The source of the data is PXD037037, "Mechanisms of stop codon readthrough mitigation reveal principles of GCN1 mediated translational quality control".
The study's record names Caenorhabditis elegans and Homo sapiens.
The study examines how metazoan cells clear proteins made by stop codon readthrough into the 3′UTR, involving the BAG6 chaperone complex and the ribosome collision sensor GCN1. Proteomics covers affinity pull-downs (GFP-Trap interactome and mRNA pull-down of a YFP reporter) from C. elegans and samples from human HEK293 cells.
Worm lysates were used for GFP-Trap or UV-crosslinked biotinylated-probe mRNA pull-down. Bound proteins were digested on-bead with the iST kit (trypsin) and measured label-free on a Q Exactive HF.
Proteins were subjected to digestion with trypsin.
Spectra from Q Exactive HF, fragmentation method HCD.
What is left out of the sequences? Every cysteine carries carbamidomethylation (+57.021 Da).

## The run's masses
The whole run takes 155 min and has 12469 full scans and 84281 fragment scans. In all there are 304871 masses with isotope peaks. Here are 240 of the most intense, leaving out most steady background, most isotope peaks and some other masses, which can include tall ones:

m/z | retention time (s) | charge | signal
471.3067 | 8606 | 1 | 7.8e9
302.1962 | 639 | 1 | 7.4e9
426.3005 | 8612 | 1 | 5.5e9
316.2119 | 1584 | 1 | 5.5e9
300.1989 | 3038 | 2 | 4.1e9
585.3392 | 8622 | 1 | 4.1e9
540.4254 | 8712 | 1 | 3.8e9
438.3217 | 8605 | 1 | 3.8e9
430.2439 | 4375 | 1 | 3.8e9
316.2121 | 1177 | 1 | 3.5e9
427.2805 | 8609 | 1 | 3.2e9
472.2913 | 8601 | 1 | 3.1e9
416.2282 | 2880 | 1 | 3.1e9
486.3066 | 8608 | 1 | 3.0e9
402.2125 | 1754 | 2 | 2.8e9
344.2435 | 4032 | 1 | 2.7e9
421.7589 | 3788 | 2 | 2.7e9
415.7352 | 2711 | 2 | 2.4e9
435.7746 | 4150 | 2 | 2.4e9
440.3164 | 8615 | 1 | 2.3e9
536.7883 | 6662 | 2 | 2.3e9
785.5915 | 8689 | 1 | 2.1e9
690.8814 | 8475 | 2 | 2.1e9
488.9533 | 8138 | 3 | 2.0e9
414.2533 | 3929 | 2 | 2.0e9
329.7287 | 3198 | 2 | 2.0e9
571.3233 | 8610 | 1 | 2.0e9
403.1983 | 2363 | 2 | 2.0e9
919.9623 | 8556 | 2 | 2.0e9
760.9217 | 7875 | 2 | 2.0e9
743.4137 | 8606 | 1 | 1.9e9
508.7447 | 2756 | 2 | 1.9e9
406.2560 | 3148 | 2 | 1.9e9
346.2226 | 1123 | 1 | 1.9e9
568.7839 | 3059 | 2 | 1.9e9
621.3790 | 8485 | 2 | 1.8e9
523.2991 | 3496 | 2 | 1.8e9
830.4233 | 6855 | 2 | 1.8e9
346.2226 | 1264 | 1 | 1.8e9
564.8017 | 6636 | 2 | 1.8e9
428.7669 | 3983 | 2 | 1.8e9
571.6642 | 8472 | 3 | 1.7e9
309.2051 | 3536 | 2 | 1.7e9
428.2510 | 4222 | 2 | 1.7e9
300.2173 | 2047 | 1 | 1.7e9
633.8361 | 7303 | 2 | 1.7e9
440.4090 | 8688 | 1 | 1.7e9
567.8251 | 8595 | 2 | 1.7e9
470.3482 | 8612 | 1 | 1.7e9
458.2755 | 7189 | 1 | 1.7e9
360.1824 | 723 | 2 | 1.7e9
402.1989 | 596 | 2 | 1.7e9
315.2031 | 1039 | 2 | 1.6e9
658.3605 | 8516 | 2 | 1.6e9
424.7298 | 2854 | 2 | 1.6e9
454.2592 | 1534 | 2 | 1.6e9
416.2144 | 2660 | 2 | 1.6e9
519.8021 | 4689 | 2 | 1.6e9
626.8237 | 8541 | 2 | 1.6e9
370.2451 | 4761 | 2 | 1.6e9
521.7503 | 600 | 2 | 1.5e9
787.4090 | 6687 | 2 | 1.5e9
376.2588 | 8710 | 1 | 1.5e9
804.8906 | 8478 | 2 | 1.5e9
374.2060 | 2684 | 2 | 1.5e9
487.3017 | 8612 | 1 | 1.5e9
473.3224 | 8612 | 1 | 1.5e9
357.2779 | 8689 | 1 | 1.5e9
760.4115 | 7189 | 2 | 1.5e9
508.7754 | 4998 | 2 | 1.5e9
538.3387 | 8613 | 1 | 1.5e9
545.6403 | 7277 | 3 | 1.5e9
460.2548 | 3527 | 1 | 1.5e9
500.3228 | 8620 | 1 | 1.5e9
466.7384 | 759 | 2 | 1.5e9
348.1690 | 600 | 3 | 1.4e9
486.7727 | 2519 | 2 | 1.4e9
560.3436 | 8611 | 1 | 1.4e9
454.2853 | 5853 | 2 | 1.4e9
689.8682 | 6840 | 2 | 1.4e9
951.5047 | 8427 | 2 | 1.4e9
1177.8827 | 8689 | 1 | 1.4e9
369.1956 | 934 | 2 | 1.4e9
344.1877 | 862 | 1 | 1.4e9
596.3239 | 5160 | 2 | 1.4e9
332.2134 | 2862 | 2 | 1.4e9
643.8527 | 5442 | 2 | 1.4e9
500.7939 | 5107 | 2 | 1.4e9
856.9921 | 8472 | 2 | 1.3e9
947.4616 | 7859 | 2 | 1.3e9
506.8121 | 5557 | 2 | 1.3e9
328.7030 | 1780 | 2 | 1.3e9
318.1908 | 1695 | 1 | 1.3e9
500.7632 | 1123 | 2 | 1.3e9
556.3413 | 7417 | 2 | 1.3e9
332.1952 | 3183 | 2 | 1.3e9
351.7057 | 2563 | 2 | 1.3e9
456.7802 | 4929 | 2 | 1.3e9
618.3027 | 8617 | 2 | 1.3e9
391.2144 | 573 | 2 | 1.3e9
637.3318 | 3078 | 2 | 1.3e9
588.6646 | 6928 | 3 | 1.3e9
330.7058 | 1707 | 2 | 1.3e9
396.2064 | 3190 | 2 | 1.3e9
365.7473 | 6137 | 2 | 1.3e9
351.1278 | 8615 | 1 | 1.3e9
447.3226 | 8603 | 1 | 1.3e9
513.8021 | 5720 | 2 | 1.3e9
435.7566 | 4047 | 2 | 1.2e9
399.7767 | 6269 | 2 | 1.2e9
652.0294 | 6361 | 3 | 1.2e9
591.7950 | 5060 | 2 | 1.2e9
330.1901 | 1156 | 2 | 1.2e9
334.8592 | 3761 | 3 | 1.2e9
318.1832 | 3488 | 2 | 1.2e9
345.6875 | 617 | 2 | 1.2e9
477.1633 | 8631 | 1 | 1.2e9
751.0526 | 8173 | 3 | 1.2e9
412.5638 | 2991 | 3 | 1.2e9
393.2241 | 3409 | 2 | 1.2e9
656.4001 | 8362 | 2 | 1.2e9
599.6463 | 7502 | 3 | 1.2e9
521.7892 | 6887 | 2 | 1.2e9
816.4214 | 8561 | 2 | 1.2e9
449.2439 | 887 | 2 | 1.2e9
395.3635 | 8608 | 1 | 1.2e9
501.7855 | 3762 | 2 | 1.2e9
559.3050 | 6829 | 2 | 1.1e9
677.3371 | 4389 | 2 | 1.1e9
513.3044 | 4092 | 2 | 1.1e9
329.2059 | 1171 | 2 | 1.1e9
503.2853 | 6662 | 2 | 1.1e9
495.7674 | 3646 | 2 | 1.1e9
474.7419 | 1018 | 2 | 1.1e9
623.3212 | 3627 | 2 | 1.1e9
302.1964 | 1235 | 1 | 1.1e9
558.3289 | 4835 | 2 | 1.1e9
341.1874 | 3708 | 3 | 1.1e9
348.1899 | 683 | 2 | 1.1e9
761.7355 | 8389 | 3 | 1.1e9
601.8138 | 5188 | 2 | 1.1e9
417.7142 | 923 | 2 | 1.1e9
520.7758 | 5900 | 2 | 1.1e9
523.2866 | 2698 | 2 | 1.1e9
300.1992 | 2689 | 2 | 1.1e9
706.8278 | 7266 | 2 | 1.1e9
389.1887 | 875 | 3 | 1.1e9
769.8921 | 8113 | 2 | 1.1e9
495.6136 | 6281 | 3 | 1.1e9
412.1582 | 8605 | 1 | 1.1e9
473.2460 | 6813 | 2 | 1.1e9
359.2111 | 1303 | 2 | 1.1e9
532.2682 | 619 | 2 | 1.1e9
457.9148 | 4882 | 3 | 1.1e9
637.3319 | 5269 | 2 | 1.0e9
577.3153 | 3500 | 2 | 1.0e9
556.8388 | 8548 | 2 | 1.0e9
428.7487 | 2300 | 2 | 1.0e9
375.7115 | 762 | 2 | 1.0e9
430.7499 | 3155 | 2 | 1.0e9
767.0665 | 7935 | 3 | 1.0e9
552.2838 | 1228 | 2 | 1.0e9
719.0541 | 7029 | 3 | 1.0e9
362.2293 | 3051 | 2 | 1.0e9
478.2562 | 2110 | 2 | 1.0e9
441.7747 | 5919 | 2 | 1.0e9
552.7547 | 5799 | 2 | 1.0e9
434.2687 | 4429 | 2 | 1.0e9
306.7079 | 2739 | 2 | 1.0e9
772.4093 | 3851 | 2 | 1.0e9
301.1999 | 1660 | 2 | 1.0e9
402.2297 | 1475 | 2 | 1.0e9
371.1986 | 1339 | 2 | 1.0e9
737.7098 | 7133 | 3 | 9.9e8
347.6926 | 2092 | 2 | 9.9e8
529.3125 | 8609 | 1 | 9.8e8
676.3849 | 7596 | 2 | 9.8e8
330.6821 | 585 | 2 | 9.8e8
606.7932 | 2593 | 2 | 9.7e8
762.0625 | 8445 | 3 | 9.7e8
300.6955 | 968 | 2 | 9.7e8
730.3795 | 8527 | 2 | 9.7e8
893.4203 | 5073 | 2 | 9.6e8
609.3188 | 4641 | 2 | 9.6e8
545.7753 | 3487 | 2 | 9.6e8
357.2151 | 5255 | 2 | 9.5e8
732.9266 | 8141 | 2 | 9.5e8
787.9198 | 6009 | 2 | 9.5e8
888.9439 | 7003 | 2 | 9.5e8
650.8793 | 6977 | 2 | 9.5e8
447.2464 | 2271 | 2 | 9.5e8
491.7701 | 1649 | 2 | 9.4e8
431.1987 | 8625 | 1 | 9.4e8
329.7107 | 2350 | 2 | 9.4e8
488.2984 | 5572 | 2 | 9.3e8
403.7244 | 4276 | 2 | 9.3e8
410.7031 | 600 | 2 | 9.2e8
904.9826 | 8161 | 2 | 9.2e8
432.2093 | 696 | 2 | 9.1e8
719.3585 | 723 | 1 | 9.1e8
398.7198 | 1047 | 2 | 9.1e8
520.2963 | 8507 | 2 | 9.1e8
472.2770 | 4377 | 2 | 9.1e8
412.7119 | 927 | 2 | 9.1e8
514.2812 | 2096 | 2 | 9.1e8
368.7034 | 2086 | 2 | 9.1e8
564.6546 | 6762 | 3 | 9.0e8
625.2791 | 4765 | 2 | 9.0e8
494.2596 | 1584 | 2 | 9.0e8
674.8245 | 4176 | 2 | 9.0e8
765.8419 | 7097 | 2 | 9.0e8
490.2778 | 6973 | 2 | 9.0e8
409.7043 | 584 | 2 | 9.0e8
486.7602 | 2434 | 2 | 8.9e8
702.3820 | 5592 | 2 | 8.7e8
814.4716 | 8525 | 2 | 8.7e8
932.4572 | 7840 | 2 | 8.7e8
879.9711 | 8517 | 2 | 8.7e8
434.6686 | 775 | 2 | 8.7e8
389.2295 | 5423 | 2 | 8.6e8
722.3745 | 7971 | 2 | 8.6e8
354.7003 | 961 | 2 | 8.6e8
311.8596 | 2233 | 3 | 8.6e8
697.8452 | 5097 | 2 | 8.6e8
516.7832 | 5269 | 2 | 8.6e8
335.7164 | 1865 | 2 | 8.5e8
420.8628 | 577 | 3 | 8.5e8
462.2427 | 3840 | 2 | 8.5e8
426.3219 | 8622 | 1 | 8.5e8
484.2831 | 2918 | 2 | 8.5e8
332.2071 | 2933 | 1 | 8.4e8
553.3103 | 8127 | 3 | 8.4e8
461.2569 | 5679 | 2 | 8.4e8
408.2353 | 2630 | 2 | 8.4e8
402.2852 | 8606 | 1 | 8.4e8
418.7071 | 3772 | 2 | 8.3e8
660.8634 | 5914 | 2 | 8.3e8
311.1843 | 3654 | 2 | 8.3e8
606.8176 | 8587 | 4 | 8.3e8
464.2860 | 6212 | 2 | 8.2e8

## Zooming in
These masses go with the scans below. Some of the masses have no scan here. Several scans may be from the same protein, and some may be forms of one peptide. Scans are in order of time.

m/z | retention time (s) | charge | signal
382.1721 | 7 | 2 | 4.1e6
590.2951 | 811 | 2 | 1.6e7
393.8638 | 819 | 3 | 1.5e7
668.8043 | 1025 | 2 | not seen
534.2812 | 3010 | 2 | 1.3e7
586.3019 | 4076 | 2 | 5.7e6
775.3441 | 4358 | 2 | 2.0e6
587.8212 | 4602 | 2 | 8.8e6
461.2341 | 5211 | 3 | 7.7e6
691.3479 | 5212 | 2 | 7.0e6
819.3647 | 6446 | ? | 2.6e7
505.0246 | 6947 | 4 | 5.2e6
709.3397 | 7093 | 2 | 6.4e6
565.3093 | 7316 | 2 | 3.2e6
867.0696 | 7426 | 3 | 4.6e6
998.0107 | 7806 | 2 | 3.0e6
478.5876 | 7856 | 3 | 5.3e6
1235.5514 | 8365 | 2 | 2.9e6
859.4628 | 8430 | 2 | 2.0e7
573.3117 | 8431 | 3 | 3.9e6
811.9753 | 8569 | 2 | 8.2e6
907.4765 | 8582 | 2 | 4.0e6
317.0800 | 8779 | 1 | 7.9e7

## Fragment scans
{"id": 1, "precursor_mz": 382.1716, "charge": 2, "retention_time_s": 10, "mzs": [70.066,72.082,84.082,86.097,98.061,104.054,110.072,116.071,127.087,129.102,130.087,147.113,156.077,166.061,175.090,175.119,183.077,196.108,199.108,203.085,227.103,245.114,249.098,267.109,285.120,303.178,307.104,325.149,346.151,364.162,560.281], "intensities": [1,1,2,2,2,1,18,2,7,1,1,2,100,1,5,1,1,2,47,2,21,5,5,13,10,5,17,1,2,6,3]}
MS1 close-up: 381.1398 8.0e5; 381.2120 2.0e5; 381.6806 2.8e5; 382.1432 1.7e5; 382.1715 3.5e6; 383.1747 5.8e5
Match: no reliable match

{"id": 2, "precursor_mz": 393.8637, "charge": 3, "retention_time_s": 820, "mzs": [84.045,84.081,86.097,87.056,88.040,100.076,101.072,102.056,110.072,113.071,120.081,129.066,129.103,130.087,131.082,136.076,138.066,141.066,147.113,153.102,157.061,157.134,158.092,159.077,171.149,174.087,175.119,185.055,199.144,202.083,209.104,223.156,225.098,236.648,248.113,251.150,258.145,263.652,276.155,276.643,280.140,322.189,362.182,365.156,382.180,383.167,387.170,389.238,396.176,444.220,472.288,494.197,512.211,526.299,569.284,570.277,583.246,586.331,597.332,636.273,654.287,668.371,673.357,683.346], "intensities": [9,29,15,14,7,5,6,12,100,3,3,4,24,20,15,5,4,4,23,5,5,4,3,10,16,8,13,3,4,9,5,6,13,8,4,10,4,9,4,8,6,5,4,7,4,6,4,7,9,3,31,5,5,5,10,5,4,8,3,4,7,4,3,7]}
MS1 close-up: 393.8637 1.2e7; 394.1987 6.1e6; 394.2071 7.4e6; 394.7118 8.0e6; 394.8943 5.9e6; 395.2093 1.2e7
Match: HSASEAAHLEK
Match probability: 99%
Alternative assignments: none
Protein: Domain of unknown function WSN domain-containing protein (CELE_M70.3, Q965J8)
Fragment ions:
* 84.05 = imm. E-H2O
* 84.08 = imm. K-NH3
* 86.10 = imm. L/I
* 102.06 = imm. E
* 110.07 = imm. H
* 129.10 = y1-H2O
* 130.09 = y1-NH3
* 131.08 = internal-SA-CO
* 141.07 = internal-SA-H2O
* 147.11 = y1
* 159.08 = internal-SA
* 209.10 = internal-AH
* 223.16 = internal-HL-CO
* 225.10 = b2
* 251.15 = internal-HL
* 258.15 = y2-H2O
* 263.65 = y4++
* 276.16 = y2
* 280.14 = internal-AAH
* 322.19 = internal-AHL
* 365.16 = b4-H2O
* 383.17 = b4
* 387.17 = b8-H2O++
* 389.24 = y3
* 396.18 = b8++
* 494.20 = b5-H2O
* 512.21 = b5
* 526.30 = y4
* 583.25 = b6
* 597.33 = y5
* 636.27 = b7-H2O
* 654.29 = b7
* 668.37 = y6

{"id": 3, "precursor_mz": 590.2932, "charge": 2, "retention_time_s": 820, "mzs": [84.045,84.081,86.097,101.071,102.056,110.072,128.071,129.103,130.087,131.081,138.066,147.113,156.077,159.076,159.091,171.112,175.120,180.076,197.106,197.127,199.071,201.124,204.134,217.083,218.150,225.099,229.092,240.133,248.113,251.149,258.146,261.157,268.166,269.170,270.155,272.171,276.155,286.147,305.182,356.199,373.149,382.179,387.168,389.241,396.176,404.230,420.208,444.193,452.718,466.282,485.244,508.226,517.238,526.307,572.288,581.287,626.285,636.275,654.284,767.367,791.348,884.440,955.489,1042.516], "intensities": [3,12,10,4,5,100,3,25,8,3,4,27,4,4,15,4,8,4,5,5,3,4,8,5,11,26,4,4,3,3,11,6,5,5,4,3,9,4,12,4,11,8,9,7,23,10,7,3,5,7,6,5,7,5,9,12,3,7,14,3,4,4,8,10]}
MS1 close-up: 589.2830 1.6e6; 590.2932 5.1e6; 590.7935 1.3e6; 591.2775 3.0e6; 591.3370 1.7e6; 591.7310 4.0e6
The same neutral mass as scan 2, at another charge and at about the same time. Recurring here: that scan's b2, b7, b8++, y1, y2 and y3.
Match: HSASEAAHLEK
Match probability: 99%
Alternative assignments: none
Protein: Domain of unknown function WSN domain-containing protein (CELE_M70.3, Q965J8)
Fragment ions:
* 84.05 = imm. E-H2O
* 84.08 = imm. K-NH3
* 86.10 = imm. L/I
* 102.06 = imm. E
* 110.07 = imm. H
* 129.10 = y1-H2O
* 130.09 = y1-NH3
* 131.08 = internal-SA-CO
* 147.11 = y1
* 159.08 = internal-SA
* 197.11 = a2
* 199.07 = internal-SE-H2O
* 217.08 = internal-SE
* 225.10 = b2
* 251.15 = internal-HL
* 258.15 = y2-H2O
* 276.16 = y2
* 387.17 = b8-H2O++
* 389.24 = y3
* 396.18 = b8++
* 452.72 = b9++
* 517.24 = b10++
* 581.29 = precursor-H2O++
* 626.29 = a7
* 636.28 = b7-H2O
* 654.28 = b7
* 791.35 = b8
* 884.44 = y8
* 955.49 = y9
* 1042.52 = y10

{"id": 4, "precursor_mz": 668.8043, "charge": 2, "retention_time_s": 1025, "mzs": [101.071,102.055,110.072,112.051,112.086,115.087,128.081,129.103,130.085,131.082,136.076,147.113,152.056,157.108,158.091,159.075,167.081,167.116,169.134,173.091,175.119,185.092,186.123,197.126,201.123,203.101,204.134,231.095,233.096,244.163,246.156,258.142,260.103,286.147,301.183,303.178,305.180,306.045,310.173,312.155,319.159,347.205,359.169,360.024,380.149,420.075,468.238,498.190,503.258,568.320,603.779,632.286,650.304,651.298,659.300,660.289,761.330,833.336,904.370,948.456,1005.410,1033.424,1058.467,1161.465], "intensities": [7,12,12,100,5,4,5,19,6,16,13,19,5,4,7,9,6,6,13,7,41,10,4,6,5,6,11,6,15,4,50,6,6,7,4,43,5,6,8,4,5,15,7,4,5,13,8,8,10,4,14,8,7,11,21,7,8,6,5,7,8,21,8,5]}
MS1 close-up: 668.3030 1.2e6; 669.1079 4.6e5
Match: EMSAREEAEQR with an M+1 precursor
Match probability: 99%
Alternative assignments: none
Protein: Moesin/ezrin/radixin homolog 1 (erm-1, G5EGU8)
Fragment ions:
* 101.07 = imm. Q
* 102.06 = a1
* 112.09 = imm. R-NH3
* 157.11 = y1-H2O
* 158.09 = y1-NH3
* 175.12 = y1
* 233.10 = a2
* 286.15 = y2-NH3
* 303.18 = y2
* 503.26 = y4
* 603.78 = y10++
* 659.30 = precursor-H2O++
* 761.33 = y6
* 833.34 = b7
* 904.37 = b8
* 1033.42 = b9
* 1058.47 = y9-NH3
* 1161.47 = b10

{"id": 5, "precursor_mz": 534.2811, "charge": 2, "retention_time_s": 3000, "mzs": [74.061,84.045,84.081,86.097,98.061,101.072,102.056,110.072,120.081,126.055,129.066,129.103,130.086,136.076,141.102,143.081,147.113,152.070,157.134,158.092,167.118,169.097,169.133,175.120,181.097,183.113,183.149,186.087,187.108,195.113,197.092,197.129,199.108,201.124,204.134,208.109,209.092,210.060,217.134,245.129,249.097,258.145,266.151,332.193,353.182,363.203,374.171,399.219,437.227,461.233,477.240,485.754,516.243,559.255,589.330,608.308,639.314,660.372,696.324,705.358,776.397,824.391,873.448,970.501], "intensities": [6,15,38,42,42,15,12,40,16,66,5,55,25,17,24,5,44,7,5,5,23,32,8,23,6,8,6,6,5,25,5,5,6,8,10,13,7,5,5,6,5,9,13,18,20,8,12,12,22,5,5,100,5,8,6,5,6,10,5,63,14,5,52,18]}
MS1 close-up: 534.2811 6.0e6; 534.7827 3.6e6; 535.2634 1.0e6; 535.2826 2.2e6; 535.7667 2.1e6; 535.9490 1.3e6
Match: PPPAPFEGQK
Match probability: 99%
Alternative assignments: none
Protein: Bms1-type G domain-containing protein (CELE_Y61A9LA.10, Q9N306)
Fragment ions:
* 84.05 = imm. E-H2O
* 84.08 = imm. K-NH3
* 101.07 = imm. Q
* 102.06 = imm. E
* 120.08 = imm. F
* 129.10 = y1-H2O
* 130.09 = y1-NH3
* 141.10 = internal-PA-CO
* 147.11 = y1
* 158.09 = internal-GQ-CO
* 167.12 = a2
* 169.10 = internal-PA
* 186.09 = internal-GQ
* 195.11 = b2
* 217.13 = internal-PF-CO
* 245.13 = internal-PF
* 258.15 = y2-NH3
* 266.15 = internal-PPA
* 332.19 = y3
* 353.18 = y6++
* 363.20 = b4
* 374.17 = internal-PFE
* 437.23 = y8++
* 461.23 = y4
* 477.24 = y9-NH3++
* 485.75 = y9++
* 559.26 = internal-PFEGQ
* 608.31 = y5
* 639.31 = internal-PPAPFE
* 705.36 = y6
* 776.40 = y7
* 873.45 = y8
* 970.50 = y9

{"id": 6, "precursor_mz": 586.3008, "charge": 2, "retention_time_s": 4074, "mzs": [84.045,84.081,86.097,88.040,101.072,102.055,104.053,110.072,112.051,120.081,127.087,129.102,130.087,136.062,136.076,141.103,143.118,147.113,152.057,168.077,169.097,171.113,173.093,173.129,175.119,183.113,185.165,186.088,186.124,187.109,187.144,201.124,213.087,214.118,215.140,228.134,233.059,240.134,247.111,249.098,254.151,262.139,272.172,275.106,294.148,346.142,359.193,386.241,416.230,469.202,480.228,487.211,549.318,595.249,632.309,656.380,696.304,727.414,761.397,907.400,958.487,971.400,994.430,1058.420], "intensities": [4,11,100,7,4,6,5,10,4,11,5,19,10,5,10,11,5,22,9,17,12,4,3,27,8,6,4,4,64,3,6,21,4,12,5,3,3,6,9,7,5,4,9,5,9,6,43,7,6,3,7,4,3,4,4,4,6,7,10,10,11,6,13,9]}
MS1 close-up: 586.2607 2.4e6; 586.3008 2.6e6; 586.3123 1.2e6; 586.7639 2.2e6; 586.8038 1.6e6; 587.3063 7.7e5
Match: NVGDLNSIPDK
Match probability: 90%
Alternative assignments: none
Protein: Domain of unknown function WSN domain-containing protein (CELE_M70.3, Q965J8)
Fragment ions:
* 84.08 = imm. K-NH3
* 86.10 = imm. L/I
* 88.04 = imm. D
* 129.10 = y1-H2O
* 130.09 = y1-NH3
* 147.11 = y1
* 186.12 = a2
* 214.12 = b2
* 262.14 = y2
* 359.19 = y3
* 958.49 = y9

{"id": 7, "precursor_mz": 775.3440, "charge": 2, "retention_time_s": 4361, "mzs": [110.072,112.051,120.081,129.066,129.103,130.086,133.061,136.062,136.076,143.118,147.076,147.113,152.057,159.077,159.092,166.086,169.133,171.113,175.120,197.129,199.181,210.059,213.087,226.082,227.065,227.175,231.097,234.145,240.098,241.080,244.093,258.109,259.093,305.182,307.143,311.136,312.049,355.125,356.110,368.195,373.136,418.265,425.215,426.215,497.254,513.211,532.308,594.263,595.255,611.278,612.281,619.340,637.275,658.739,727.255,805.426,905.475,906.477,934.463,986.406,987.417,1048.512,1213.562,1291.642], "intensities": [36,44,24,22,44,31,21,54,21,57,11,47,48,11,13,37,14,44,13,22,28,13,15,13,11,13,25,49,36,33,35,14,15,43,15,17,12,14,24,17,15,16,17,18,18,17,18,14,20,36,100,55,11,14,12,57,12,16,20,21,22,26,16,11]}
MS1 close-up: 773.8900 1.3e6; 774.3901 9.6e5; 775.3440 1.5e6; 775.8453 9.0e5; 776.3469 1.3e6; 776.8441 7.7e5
Match: EEDQNEWSNLASK
Match probability: 99%
Alternative assignments: none
Protein: Bms1-type G domain-containing protein (CELE_Y61A9LA.10, Q9N306)
Fragment ions:
* 129.10 = y1-H2O
* 130.09 = y1-NH3
* 147.11 = y1
* 159.09 = imm. W
* 231.10 = a2
* 234.15 = y2
* 241.08 = b2-H2O
* 259.09 = b2
* 305.18 = y3
* 355.13 = internal-EDQ-H2O
* 356.11 = b3-H2O
* 373.14 = internal-EDQ
* 418.27 = y4
* 532.31 = y5
* 619.34 = y6
* 727.26 = b6-H2O
* 805.43 = y7
* 934.46 = y8
* 1048.51 = y9

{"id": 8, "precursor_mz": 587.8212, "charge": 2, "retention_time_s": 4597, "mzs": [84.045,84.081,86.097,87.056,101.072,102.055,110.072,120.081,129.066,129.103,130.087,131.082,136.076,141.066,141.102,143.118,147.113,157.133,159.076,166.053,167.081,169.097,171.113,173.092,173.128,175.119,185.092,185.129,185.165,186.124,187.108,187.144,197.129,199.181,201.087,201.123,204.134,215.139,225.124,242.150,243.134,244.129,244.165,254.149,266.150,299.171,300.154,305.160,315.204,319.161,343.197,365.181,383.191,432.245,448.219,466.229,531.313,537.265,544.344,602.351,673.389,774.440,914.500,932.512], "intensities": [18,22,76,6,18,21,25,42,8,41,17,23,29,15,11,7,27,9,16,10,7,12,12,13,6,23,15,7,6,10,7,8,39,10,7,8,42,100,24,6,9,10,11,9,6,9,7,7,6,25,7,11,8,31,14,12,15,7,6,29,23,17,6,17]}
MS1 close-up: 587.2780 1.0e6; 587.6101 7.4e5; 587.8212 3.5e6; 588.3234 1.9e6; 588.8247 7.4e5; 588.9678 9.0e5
Match: ELGTTAAVLDGK
Match probability: 99%
Alternative assignments: none
Protein: a variant or close relative of Domain of unknown function WSN domain-containing protein (CELE_M70.3, Q965J8)
Fragment ions:
* 84.05 = imm. E-H2O
* 84.08 = imm. K-NH3
* 86.10 = imm. L/I
* 102.06 = a1
* 129.10 = y1-H2O
* 130.09 = y1-NH3
* 131.08 = internal-GT-CO
* 141.07 = internal-GT-H2O
* 143.12 = internal-LG-CO
* 147.11 = y1
* 159.08 = internal-GT
* 171.11 = internal-LG
* 173.09 = internal-TA
* 186.12 = y2-H2O
* 187.11 = y2-NH3
* 204.13 = y2
* 215.14 = a2
* 225.12 = b2-H2O
* 242.15 = internal-AAV
* 243.13 = b2
* 244.13 = internal-TAA
* 300.15 = b3
* 319.16 = y3
* 343.20 = internal-TAAV
* 383.19 = b4-H2O
* 432.25 = y4
* 531.31 = y5
* 602.35 = y6
* 673.39 = y7
* 774.44 = y8
* 914.50 = y10-H2O
* 932.51 = y10

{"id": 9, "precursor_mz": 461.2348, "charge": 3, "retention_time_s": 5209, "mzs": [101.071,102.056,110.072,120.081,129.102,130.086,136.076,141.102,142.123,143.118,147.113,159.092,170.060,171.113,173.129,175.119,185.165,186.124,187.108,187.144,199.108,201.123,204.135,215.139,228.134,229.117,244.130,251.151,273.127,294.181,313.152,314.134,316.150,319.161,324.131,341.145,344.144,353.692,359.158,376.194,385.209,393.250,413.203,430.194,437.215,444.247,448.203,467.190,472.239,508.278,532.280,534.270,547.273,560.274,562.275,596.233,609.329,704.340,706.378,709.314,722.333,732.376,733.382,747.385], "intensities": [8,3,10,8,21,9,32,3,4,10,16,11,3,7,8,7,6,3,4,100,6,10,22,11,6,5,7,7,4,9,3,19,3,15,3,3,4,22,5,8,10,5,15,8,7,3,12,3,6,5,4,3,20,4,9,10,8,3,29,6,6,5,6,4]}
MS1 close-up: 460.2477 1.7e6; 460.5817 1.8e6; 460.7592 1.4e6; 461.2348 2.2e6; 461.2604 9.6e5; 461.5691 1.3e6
Match: KDDLYSIVEDGK
Match probability: 99%
Alternative assignments: none
Protein: Domain of unknown function WSN domain-containing protein (CELE_M70.3, Q965J8)
Fragment ions:
* 102.06 = imm. E
* 129.10 = y1-H2O
* 130.09 = y1-NH3
* 136.08 = imm. Y
* 147.11 = y1
* 186.12 = y2-H2O
* 187.11 = y2-NH3
* 204.14 = y2
* 244.13 = b2
* 319.16 = y3
* 341.15 = b3-H2O
* 344.14 = internal-DDL
* 359.16 = b3
* 430.19 = y4-H2O
* 444.25 = a4
* 448.20 = y4
* 472.24 = b4
* 547.27 = y5
* 722.33 = b6
* 747.39 = y7

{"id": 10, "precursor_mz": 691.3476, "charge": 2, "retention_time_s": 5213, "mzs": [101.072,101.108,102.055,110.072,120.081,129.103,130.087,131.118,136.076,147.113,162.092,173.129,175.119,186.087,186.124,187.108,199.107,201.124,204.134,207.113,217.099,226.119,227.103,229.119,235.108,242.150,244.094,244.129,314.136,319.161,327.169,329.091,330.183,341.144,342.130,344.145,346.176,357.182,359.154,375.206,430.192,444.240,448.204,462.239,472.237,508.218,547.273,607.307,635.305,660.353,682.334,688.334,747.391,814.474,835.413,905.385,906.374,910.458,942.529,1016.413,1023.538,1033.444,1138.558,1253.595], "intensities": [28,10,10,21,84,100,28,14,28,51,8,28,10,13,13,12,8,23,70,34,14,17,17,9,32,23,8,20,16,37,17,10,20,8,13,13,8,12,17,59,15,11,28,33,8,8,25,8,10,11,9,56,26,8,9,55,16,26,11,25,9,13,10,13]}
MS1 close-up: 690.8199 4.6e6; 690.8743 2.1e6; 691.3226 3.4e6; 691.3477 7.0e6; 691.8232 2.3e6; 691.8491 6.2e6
Same neutral mass as scan 9, in a different charge state and at about the same time. Recurring here: that scan's b3, b4, y1, y2, y3, y4, y5 and y7.
Match: KDDLYSIVEDGK
Match probability: 99%
Alternative assignments: none
Protein: Domain of unknown function WSN domain-containing protein (CELE_M70.3, Q965J8)
Fragment ions:
* 101.11 = a1
* 102.06 = imm. E
* 129.10 = y1-H2O
* 130.09 = y1-NH3
* 136.08 = imm. Y
* 147.11 = y1
* 186.12 = y2-H2O
* 187.11 = y2-NH3
* 204.13 = y2
* 226.12 = b2-H2O
* 227.10 = b2-NH3
* 244.13 = b2
* 319.16 = y3
* 341.14 = b3-H2O
* 342.13 = b3-NH3
* 344.15 = internal-DDL
* 359.15 = b3
* 430.19 = y4-H2O
* 448.20 = y4
* 472.24 = b4
* 547.27 = y5
* 607.31 = a5
* 635.31 = b5
* 660.35 = y6
* 682.33 = precursor-H2O++
* 747.39 = y7
* 835.41 = b7
* 910.46 = y8
* 1023.54 = y9
* 1138.56 = y10
* 1253.60 = y11
Probably mixed in: FSLQGCPESPMK [z=2] - b2 235.11, y3 375.21, y4 462.24, y6 688.33, y8 905.39, y9 1033.44

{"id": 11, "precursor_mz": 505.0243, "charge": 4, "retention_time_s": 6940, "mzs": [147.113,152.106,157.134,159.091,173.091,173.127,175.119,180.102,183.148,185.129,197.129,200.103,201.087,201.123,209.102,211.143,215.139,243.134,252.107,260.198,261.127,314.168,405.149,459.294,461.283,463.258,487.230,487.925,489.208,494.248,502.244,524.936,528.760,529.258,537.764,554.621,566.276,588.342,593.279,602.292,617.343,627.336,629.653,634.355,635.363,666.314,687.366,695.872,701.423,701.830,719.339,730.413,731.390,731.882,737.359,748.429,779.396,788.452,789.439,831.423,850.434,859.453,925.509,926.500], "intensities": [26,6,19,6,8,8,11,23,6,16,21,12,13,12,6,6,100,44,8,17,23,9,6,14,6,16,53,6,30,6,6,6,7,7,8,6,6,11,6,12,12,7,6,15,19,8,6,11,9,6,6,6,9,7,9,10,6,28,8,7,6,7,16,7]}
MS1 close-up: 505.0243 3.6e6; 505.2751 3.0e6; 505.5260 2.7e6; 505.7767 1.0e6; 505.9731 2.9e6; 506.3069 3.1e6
Match: LELAEAHNTIHSLEAQLK
Match probability: 99%
Alternative assignments: none
Protein: Moesin/ezrin/radixin homolog 1 (erm-1, G5EGU8)
Fragment ions:
* 147.11 = y1
* 215.14 = a2
* 243.13 = b2
* 260.20 = y2
* 459.29 = y4
* 463.26 = y8++
* 487.93 = y13+++
* 554.62 = y15+++
* 588.34 = y5
* 627.34 = b6
* 687.37 = y12-NH3++
* 695.87 = y12++
* 701.42 = y6
* 731.39 = y13++
* 788.45 = y7
* 831.42 = y15++
* 925.51 = y8

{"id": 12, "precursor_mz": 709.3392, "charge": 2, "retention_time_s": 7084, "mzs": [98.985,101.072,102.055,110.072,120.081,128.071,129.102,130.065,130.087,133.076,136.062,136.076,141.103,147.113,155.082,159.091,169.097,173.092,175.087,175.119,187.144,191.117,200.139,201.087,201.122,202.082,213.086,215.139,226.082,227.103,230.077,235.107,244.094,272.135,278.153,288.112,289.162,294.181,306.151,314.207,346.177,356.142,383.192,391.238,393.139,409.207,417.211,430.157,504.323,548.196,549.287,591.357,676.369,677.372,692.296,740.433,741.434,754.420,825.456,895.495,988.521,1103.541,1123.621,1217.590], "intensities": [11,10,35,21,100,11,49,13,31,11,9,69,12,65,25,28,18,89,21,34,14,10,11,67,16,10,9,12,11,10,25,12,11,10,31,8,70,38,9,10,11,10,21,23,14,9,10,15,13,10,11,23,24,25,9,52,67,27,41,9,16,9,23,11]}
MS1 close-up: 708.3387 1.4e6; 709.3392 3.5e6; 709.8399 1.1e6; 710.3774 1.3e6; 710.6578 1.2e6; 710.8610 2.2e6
Match: AENDYAYSLLMK
Match probability: 99%
Alternative assignments: none
Protein: Domain of unknown function WSN domain-containing protein (CELE_M70.3, Q965J8)
Fragment ions:
* 102.06 = imm. E
* 129.10 = y1-H2O
* 130.09 = y1-NH3
* 136.08 = imm. Y
* 147.11 = y1
* 173.09 = a2
* 201.09 = b2
* 278.15 = y2
* 314.21 = internal-SLL
* 391.24 = y3
* 393.14 = internal-NDY
* 430.16 = b4
* 504.32 = y4
* 591.36 = y5
* 754.42 = y6
* 825.46 = y7
* 988.52 = y8
* 1103.54 = y9
* 1217.59 = y10

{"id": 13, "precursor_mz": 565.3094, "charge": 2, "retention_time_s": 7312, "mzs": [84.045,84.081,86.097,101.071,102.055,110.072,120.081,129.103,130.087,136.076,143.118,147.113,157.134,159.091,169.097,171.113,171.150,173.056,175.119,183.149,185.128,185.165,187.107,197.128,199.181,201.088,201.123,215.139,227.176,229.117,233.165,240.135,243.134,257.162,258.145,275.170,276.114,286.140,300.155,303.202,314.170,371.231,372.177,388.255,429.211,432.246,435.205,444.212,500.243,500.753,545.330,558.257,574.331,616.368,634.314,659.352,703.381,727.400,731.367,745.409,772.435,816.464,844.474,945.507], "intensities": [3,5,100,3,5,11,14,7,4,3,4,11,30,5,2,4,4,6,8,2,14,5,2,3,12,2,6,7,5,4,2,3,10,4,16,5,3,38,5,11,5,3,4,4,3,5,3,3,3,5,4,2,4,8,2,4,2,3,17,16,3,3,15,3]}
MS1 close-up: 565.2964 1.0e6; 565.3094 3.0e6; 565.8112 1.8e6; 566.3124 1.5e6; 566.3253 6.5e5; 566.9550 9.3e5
Match: DGLVEALEGVK
Match probability: 99%
Alternative assignments: none
Protein: Bms1-type G domain-containing protein (CELE_Y61A9LA.10, Q9N306)
Fragment ions:
* 84.05 = imm. E-H2O
* 84.08 = imm. K-NH3
* 86.10 = imm. L/I
* 102.06 = imm. E
* 129.10 = y1-H2O
* 130.09 = y1-NH3
* 143.12 = internal-GL-CO
* 147.11 = y1
* 157.13 = internal-AL-CO
* 171.11 = internal-GL
* 173.06 = b2
* 185.13 = internal-AL
* 201.09 = internal-EA
* 201.12 = internal-VE-CO
* 215.14 = internal-LE-CO
* 229.12 = internal-VE
* 243.13 = internal-LE
* 258.15 = a3
* 286.14 = b3
* 300.16 = internal-VEA
* 303.20 = y3
* 314.17 = internal-EAL
* 432.25 = y4
* 545.33 = y5
* 616.37 = y6
* 727.40 = y7-H2O
* 745.41 = y7
* 844.47 = y8

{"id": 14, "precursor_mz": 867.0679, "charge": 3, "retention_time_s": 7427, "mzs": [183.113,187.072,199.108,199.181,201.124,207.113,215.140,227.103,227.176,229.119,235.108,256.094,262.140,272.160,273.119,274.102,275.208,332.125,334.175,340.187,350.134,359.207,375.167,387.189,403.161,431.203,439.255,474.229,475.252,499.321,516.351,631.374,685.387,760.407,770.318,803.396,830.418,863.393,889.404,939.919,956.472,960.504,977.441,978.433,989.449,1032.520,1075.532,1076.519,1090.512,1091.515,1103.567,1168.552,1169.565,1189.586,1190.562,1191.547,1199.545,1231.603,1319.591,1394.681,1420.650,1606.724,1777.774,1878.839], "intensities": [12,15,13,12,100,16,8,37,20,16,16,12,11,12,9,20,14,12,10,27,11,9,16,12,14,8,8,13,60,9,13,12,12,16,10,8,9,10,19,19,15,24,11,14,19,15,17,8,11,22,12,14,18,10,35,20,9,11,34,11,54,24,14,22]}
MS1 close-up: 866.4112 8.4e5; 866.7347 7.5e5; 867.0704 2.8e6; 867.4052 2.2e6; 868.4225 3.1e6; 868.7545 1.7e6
Match: SIADSFVTGNWTEDDAEEDQLKK with an M+1 precursor
Match probability: 99%
Alternative assignments: none
Protein: Bms1-type G domain-containing protein (CELE_Y61A9LA.10, Q9N306)
Fragment ions:
* 183.11 = b2-H2O
* 187.07 = internal-AD
* 201.12 = b2
* 207.11 = internal-SF-CO
* 235.11 = internal-SF
* 256.09 = internal-ADS-H2O
* 272.16 = b3
* 273.12 = internal-TGN
* 274.10 = internal-ADS
* 275.21 = y2
* 332.13 = internal-DSF-H2O
* 334.18 = internal-SFV
* 350.13 = internal-DSF
* 387.19 = b4
* 499.32 = y4-NH3
* 516.35 = y4
* 631.37 = y5
* 760.41 = y6
* 803.40 = b8-H2O
* 889.40 = y15++
* 939.92 = y16++
* 960.50 = y8
* 989.45 = y17++
* 1075.53 = y9
* 1190.56 = y10
* 1199.55 = y21++
* 1319.59 = y11
* 1420.65 = y12
* 1606.72 = y13
* 1777.77 = y15
* 1878.84 = y16

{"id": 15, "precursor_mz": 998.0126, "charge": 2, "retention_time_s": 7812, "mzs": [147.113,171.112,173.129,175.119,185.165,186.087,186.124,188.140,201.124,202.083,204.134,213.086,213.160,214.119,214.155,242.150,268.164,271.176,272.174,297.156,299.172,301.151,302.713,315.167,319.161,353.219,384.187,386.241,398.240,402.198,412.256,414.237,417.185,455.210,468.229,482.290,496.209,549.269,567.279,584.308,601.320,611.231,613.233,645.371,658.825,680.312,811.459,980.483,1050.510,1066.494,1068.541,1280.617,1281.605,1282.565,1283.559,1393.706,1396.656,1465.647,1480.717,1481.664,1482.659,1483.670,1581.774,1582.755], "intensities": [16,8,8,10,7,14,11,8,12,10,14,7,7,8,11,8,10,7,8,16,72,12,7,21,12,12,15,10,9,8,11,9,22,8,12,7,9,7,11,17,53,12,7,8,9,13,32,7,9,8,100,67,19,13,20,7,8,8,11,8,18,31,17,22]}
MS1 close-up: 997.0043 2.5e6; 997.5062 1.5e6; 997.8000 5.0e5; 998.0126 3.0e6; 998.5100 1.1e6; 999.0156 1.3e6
Match: ISNVTSLPDPCPLPDEIK
Match probability: 99%
Alternative assignments: none
Protein: Bms1-type G domain-containing protein (CELE_Y61A9LA.10, Q9N306)
Fragment ions:
* 147.11 = y1
* 173.13 = a2
* 186.12 = internal-NV-CO
* 201.12 = b2
* 202.08 = internal-SN
* 213.09 = internal-PD
* 214.12 = internal-NV
* 297.16 = b3-H2O
* 301.15 = internal-SNV
* 315.17 = b3
* 386.24 = a4
* 402.20 = internal-SNVT
* 414.24 = b4
* 468.23 = internal-PCPL
* 584.31 = b6-H2O
* 601.32 = y5
* 680.31 = internal-PDPCPL
* 811.46 = y7
* 1068.54 = y9
* 1280.62 = y11
* 1281.61 = b12
* 1393.71 = y12
* 1581.77 = y14

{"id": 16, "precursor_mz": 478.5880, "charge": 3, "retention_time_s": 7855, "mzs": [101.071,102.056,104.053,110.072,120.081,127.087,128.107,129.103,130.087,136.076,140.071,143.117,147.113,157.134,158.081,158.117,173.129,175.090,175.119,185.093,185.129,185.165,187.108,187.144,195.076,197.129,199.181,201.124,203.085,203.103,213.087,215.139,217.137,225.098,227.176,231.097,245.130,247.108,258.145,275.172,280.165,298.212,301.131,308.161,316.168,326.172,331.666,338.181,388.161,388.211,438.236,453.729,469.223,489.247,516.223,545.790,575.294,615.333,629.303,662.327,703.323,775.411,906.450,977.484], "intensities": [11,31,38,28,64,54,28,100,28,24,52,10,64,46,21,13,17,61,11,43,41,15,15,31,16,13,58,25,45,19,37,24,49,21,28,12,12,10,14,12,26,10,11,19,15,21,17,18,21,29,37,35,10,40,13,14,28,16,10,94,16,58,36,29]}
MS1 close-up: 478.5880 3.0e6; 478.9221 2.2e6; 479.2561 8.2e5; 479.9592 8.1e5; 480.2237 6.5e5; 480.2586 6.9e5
Match: ETLLAMISHYQK
Match probability: 99%
Alternative assignments: none
Protein: IgGFc-binding protein-like (CELE_T01D3.6, G5EDT4)
Fragment ions:
* 101.07 = imm. Q
* 102.06 = a1
* 104.05 = imm. M
* 110.07 = imm. H
* 129.10 = y1-H2O
* 130.09 = y1-NH3
* 136.08 = imm. Y
* 147.11 = y1
* 157.13 = internal-LA-CO
* 173.13 = internal-IS-CO
* 175.09 = internal-AM-CO
* 185.13 = internal-LA
* 187.14 = internal-TL-CO
* 197.13 = internal-TL-H2O
* 199.18 = internal-LL-CO
* 201.12 = internal-IS
* 203.09 = internal-AM
* 203.10 = a2
* 213.09 = b2-H2O
* 215.14 = internal-TL
* 217.14 = internal-MI-CO
* 225.10 = internal-SH
* 227.18 = internal-LL
* 231.10 = b2
* 245.13 = internal-MI
* 258.15 = y2-NH3
* 275.17 = y2
* 298.21 = internal-LLA
* 301.13 = internal-HY
* 316.17 = internal-LAM
* 326.17 = b3-H2O
* 331.67 = y5++
* 338.18 = internal-ISH
* 388.16 = internal-SHY
* 388.21 = y6++
* 438.24 = y3
* 453.73 = y7++
* 469.22 = internal-MISH
* 489.25 = y8++
* 516.22 = internal-SHYQ
* 545.79 = y9++
* 575.29 = y4
* 662.33 = y5
* 775.41 = y6
* 906.45 = y7
* 977.48 = y8

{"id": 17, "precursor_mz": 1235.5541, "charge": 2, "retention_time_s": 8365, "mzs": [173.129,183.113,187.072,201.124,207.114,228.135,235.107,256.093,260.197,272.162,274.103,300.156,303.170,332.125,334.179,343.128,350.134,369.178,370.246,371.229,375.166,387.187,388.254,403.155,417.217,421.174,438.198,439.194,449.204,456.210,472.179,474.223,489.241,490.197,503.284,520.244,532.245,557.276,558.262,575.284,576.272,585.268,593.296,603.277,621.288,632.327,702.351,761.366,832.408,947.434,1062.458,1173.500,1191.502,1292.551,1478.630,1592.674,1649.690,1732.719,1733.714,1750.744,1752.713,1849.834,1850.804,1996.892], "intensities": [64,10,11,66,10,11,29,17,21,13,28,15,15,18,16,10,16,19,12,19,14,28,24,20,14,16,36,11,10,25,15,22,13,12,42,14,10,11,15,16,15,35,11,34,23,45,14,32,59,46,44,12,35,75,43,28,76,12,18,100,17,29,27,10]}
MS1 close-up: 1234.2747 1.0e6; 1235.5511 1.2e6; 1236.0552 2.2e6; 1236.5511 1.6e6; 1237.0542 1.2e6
Match: SIADSFVTGNWTEDDAEEDQLK
Match probability: 99%
Alternative assignments: none
Protein: Bms1-type G domain-containing protein (CELE_Y61A9LA.10, Q9N306)
Fragment ions:
* 173.13 = a2
* 183.11 = b2-H2O
* 187.07 = internal-AD
* 201.12 = b2
* 207.11 = internal-SF-CO
* 235.11 = internal-SF
* 256.09 = internal-ADS-H2O
* 260.20 = y2
* 272.16 = b3
* 274.10 = internal-ADS
* 300.16 = internal-IAD
* 332.13 = internal-DSF-H2O
* 334.18 = internal-SFV
* 350.13 = internal-DSF
* 369.18 = b4-H2O
* 370.25 = y3-H2O
* 371.23 = y3-NH3
* 387.19 = b4
* 388.25 = y3
* 421.17 = internal-ADSF
* 449.20 = internal-DSFV
* 456.21 = b5-H2O
* 474.22 = b5
* 503.28 = y4
* 593.30 = a6
* 603.28 = b6-H2O
* 621.29 = b6
* 632.33 = y5
* 702.35 = b7-H2O
* 761.37 = y6
* 832.41 = y7
* 947.43 = y8
* 1062.46 = y9
* 1173.50 = y10-H2O
* 1191.50 = y10
* 1292.55 = y11
* 1478.63 = y12
* 1592.67 = y13
* 1649.69 = y14
* 1732.72 = y15-H2O
* 1733.71 = y15-NH3
* 1750.74 = y15
* 1849.83 = y16
* 1996.89 = y17

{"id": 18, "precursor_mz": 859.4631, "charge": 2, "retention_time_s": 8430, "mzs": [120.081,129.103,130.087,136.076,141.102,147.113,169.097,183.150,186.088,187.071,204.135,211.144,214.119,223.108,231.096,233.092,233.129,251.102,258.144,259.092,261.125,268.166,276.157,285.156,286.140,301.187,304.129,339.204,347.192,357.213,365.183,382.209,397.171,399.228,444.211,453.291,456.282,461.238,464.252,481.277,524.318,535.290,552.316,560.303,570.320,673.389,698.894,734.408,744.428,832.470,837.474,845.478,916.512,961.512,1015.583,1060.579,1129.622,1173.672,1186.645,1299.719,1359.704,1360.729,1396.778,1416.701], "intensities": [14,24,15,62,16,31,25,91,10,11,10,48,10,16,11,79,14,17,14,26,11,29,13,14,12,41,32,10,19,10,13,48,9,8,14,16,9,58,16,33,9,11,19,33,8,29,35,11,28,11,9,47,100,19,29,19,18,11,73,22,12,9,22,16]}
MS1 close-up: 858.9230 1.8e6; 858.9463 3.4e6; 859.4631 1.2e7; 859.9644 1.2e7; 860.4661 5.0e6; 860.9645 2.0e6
Match: YSAPLGNVATALVNAEK
Match probability: 99%
Alternative assignments: none
Protein: Domain of unknown function WSN domain-containing protein (CELE_M70.3, Q965J8)
Fragment ions:
* 129.10 = y1-H2O
* 130.09 = y1-NH3
* 136.08 = imm. Y
* 141.10 = internal-AP-CO
* 147.11 = y1
* 169.10 = internal-AP
* 183.15 = internal-PL-CO
* 186.09 = internal-NA
* 211.14 = internal-PL
* 214.12 = internal-NV
* 223.11 = a2
* 233.09 = b2-H2O
* 251.10 = b2
* 258.14 = y2-H2O
* 268.17 = internal-PLG
* 276.16 = y2
* 285.16 = internal-LGN
* 304.13 = b3-H2O
* 339.20 = internal-APLG
* 347.19 = y3
* 357.21 = internal-ATAL
* 382.21 = internal-PLGN
* 444.21 = y4-NH3
* 461.24 = y4
* 481.28 = internal-PLGNV
* 552.32 = internal-PLGNVA
* 560.30 = y5
* 673.39 = y6
* 698.89 = y14++
* 734.41 = y15++
* 744.43 = y7
* 845.48 = y8
* 916.51 = y9
* 1015.58 = y10
* 1129.62 = y11
* 1186.65 = y12
* 1299.72 = y13
* 1396.78 = y14

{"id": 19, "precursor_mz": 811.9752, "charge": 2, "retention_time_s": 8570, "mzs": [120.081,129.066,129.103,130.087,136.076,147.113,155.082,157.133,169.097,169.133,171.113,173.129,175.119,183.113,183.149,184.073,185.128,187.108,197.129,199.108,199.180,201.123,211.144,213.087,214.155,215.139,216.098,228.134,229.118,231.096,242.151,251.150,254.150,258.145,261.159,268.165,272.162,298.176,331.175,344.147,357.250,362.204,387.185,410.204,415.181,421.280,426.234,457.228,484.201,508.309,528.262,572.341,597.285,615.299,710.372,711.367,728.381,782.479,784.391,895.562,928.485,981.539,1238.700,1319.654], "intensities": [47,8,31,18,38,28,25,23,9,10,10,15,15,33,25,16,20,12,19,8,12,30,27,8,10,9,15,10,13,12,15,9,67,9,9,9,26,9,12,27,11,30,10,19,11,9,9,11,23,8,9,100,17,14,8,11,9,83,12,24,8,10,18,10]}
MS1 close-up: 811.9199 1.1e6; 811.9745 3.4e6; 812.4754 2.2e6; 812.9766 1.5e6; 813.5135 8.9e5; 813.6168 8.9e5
Match: ISAIDDLLPLPISQK
Match probability: 99%
Alternative assignments: none
Protein: Domain of unknown function WSN domain-containing protein (CELE_M70.3, Q965J8)
Fragment ions:
* 129.10 = y1-H2O
* 130.09 = y1-NH3
* 147.11 = y1
* 157.13 = internal-AI-CO
* 173.13 = a2
* 183.11 = b2-H2O
* 183.15 = internal-LP-CO
* 185.13 = internal-AI
* 201.12 = b2
* 211.14 = internal-LP
* 216.10 = internal-SQ
* 229.12 = internal-ID
* 254.15 = b3-H2O
* 258.15 = y2-NH3
* 272.16 = b3
* 298.18 = internal-PIS
* 344.15 = internal-IDD
* 362.20 = y3
* 387.19 = internal-SAID
* 415.18 = internal-AIDD
* 421.28 = internal-LPLP
* 426.23 = internal-PISQ
* 457.23 = internal-IDDL
* 572.34 = y5
* 597.29 = b6-H2O
* 615.30 = b6
* 710.37 = b7-H2O
* 728.38 = b7
* 782.48 = y7
* 895.56 = y8
* 1238.70 = y11

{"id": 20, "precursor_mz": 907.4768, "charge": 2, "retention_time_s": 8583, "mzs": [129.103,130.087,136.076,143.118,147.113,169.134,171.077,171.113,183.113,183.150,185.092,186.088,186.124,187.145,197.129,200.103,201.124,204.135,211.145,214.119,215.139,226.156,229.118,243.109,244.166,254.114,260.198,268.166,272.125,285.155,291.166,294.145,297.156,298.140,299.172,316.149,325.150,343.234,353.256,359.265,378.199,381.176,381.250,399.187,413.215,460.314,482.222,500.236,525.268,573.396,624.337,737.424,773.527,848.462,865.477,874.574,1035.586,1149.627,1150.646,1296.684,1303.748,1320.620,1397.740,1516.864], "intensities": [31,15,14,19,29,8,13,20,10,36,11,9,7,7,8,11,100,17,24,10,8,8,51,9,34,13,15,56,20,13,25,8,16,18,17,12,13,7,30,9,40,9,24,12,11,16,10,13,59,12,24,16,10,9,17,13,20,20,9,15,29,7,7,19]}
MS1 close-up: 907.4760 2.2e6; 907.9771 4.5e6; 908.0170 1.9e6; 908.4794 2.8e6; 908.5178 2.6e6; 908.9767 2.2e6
Match: DISTTFNGLQLVFSSGK
Match probability: 99%
Alternative assignments: none
Protein: Domain of unknown function WSN domain-containing protein (CELE_M70.3, Q965J8)
Fragment ions:
* 129.10 = y1-H2O
* 130.09 = y1-NH3
* 143.12 = internal-GL-CO
* 147.11 = y1
* 171.11 = internal-GL
* 186.12 = y2-H2O
* 201.12 = a2
* 204.14 = y2
* 229.12 = b2
* 285.16 = internal-NGL
* 291.17 = y3
* 298.14 = b3-H2O
* 299.17 = internal-GLQ
* 316.15 = b3
* 378.20 = y4
* 399.19 = b4-H2O
* 413.22 = internal-NGLQ
* 500.24 = b5-H2O
* 525.27 = y5
* 624.34 = y6
* 737.42 = y7
* 865.48 = y8
* 1035.59 = y10
* 1149.63 = y11
* 1296.68 = y12
* 1397.74 = y13

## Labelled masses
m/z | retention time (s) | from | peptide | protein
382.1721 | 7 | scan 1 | unknown | -
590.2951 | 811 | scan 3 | HSASEAAHLEK | Domain of unknown function WSN domain-containing protein (Q965J8)
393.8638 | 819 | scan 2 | HSASEAAHLEK | Domain of unknown function WSN domain-containing protein (Q965J8)
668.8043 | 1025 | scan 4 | EMSAREEAEQR with an M+1 precursor | erm-1
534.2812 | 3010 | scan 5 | PPPAPFEGQK | Bms1-type G domain-containing protein (Q9N306)
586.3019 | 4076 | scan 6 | NVGDLNSIPDK | Domain of unknown function WSN domain-containing protein (Q965J8)
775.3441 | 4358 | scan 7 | EEDQNEWSNLASK | Bms1-type G domain-containing protein (Q9N306)
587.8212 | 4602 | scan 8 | ELGTTAAVLDGK | a variant or close relative of Domain of unknown function WSN domain-containing protein (Q965J8)
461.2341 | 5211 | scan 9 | KDDLYSIVEDGK | Domain of unknown function WSN domain-containing protein (Q965J8)
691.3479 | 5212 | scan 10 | KDDLYSIVEDGK | Domain of unknown function WSN domain-containing protein (Q965J8)
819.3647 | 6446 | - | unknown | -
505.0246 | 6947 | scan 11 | LELAEAHNTIHSLEAQLK | erm-1
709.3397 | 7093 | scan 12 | AENDYAYSLLMK | Domain of unknown function WSN domain-containing protein (Q965J8)
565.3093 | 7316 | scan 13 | DGLVEALEGVK | Bms1-type G domain-containing protein (Q9N306)
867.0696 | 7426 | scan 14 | SIADSFVTGNWTEDDAEEDQLKK with an M+1 precursor | Bms1-type G domain-containing protein (Q9N306)
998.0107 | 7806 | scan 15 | ISNVTSLPDPCPLPDEIK | Bms1-type G domain-containing protein (Q9N306)
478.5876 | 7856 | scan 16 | ETLLAMISHYQK | IgGFc-binding protein-like (G5EDT4)
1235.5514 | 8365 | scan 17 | SIADSFVTGNWTEDDAEEDQLK | Bms1-type G domain-containing protein (Q9N306)
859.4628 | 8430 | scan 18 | YSAPLGNVATALVNAEK | Domain of unknown function WSN domain-containing protein (Q965J8)
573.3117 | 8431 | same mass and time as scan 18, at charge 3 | YSAPLGNVATALVNAEK | Domain of unknown function WSN domain-containing protein (Q965J8)
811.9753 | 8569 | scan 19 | ISAIDDLLPLPISQK | Domain of unknown function WSN domain-containing protein (Q965J8)
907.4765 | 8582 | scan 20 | DISTTFNGLQLVFSSGK | Domain of unknown function WSN domain-containing protein (Q965J8)
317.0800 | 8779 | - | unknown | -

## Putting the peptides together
- Scans 2, 3, 6, 8, 9, 10, 12, 18, 19 and 20: 8 peptides of Domain of unknown function WSN domain-containing protein (CELE_M70.3, Q965J8) or of its close relatives.
- Scans 4 and 11: 2 peptides of Moesin/ezrin/radixin homolog 1 (erm-1, G5EGU8). These scans cover residues 330-340 and 360-377 of its 566 residues.
- Scans 5, 7, 13, 14, 15 and 17: 6 peptides of Bms1-type G domain-containing protein (CELE_Y61A9LA.10, Q9N306). These scans cover residues 2-11, 304-321, 364-374, 441-453 and 532-554 of its 1055 residues.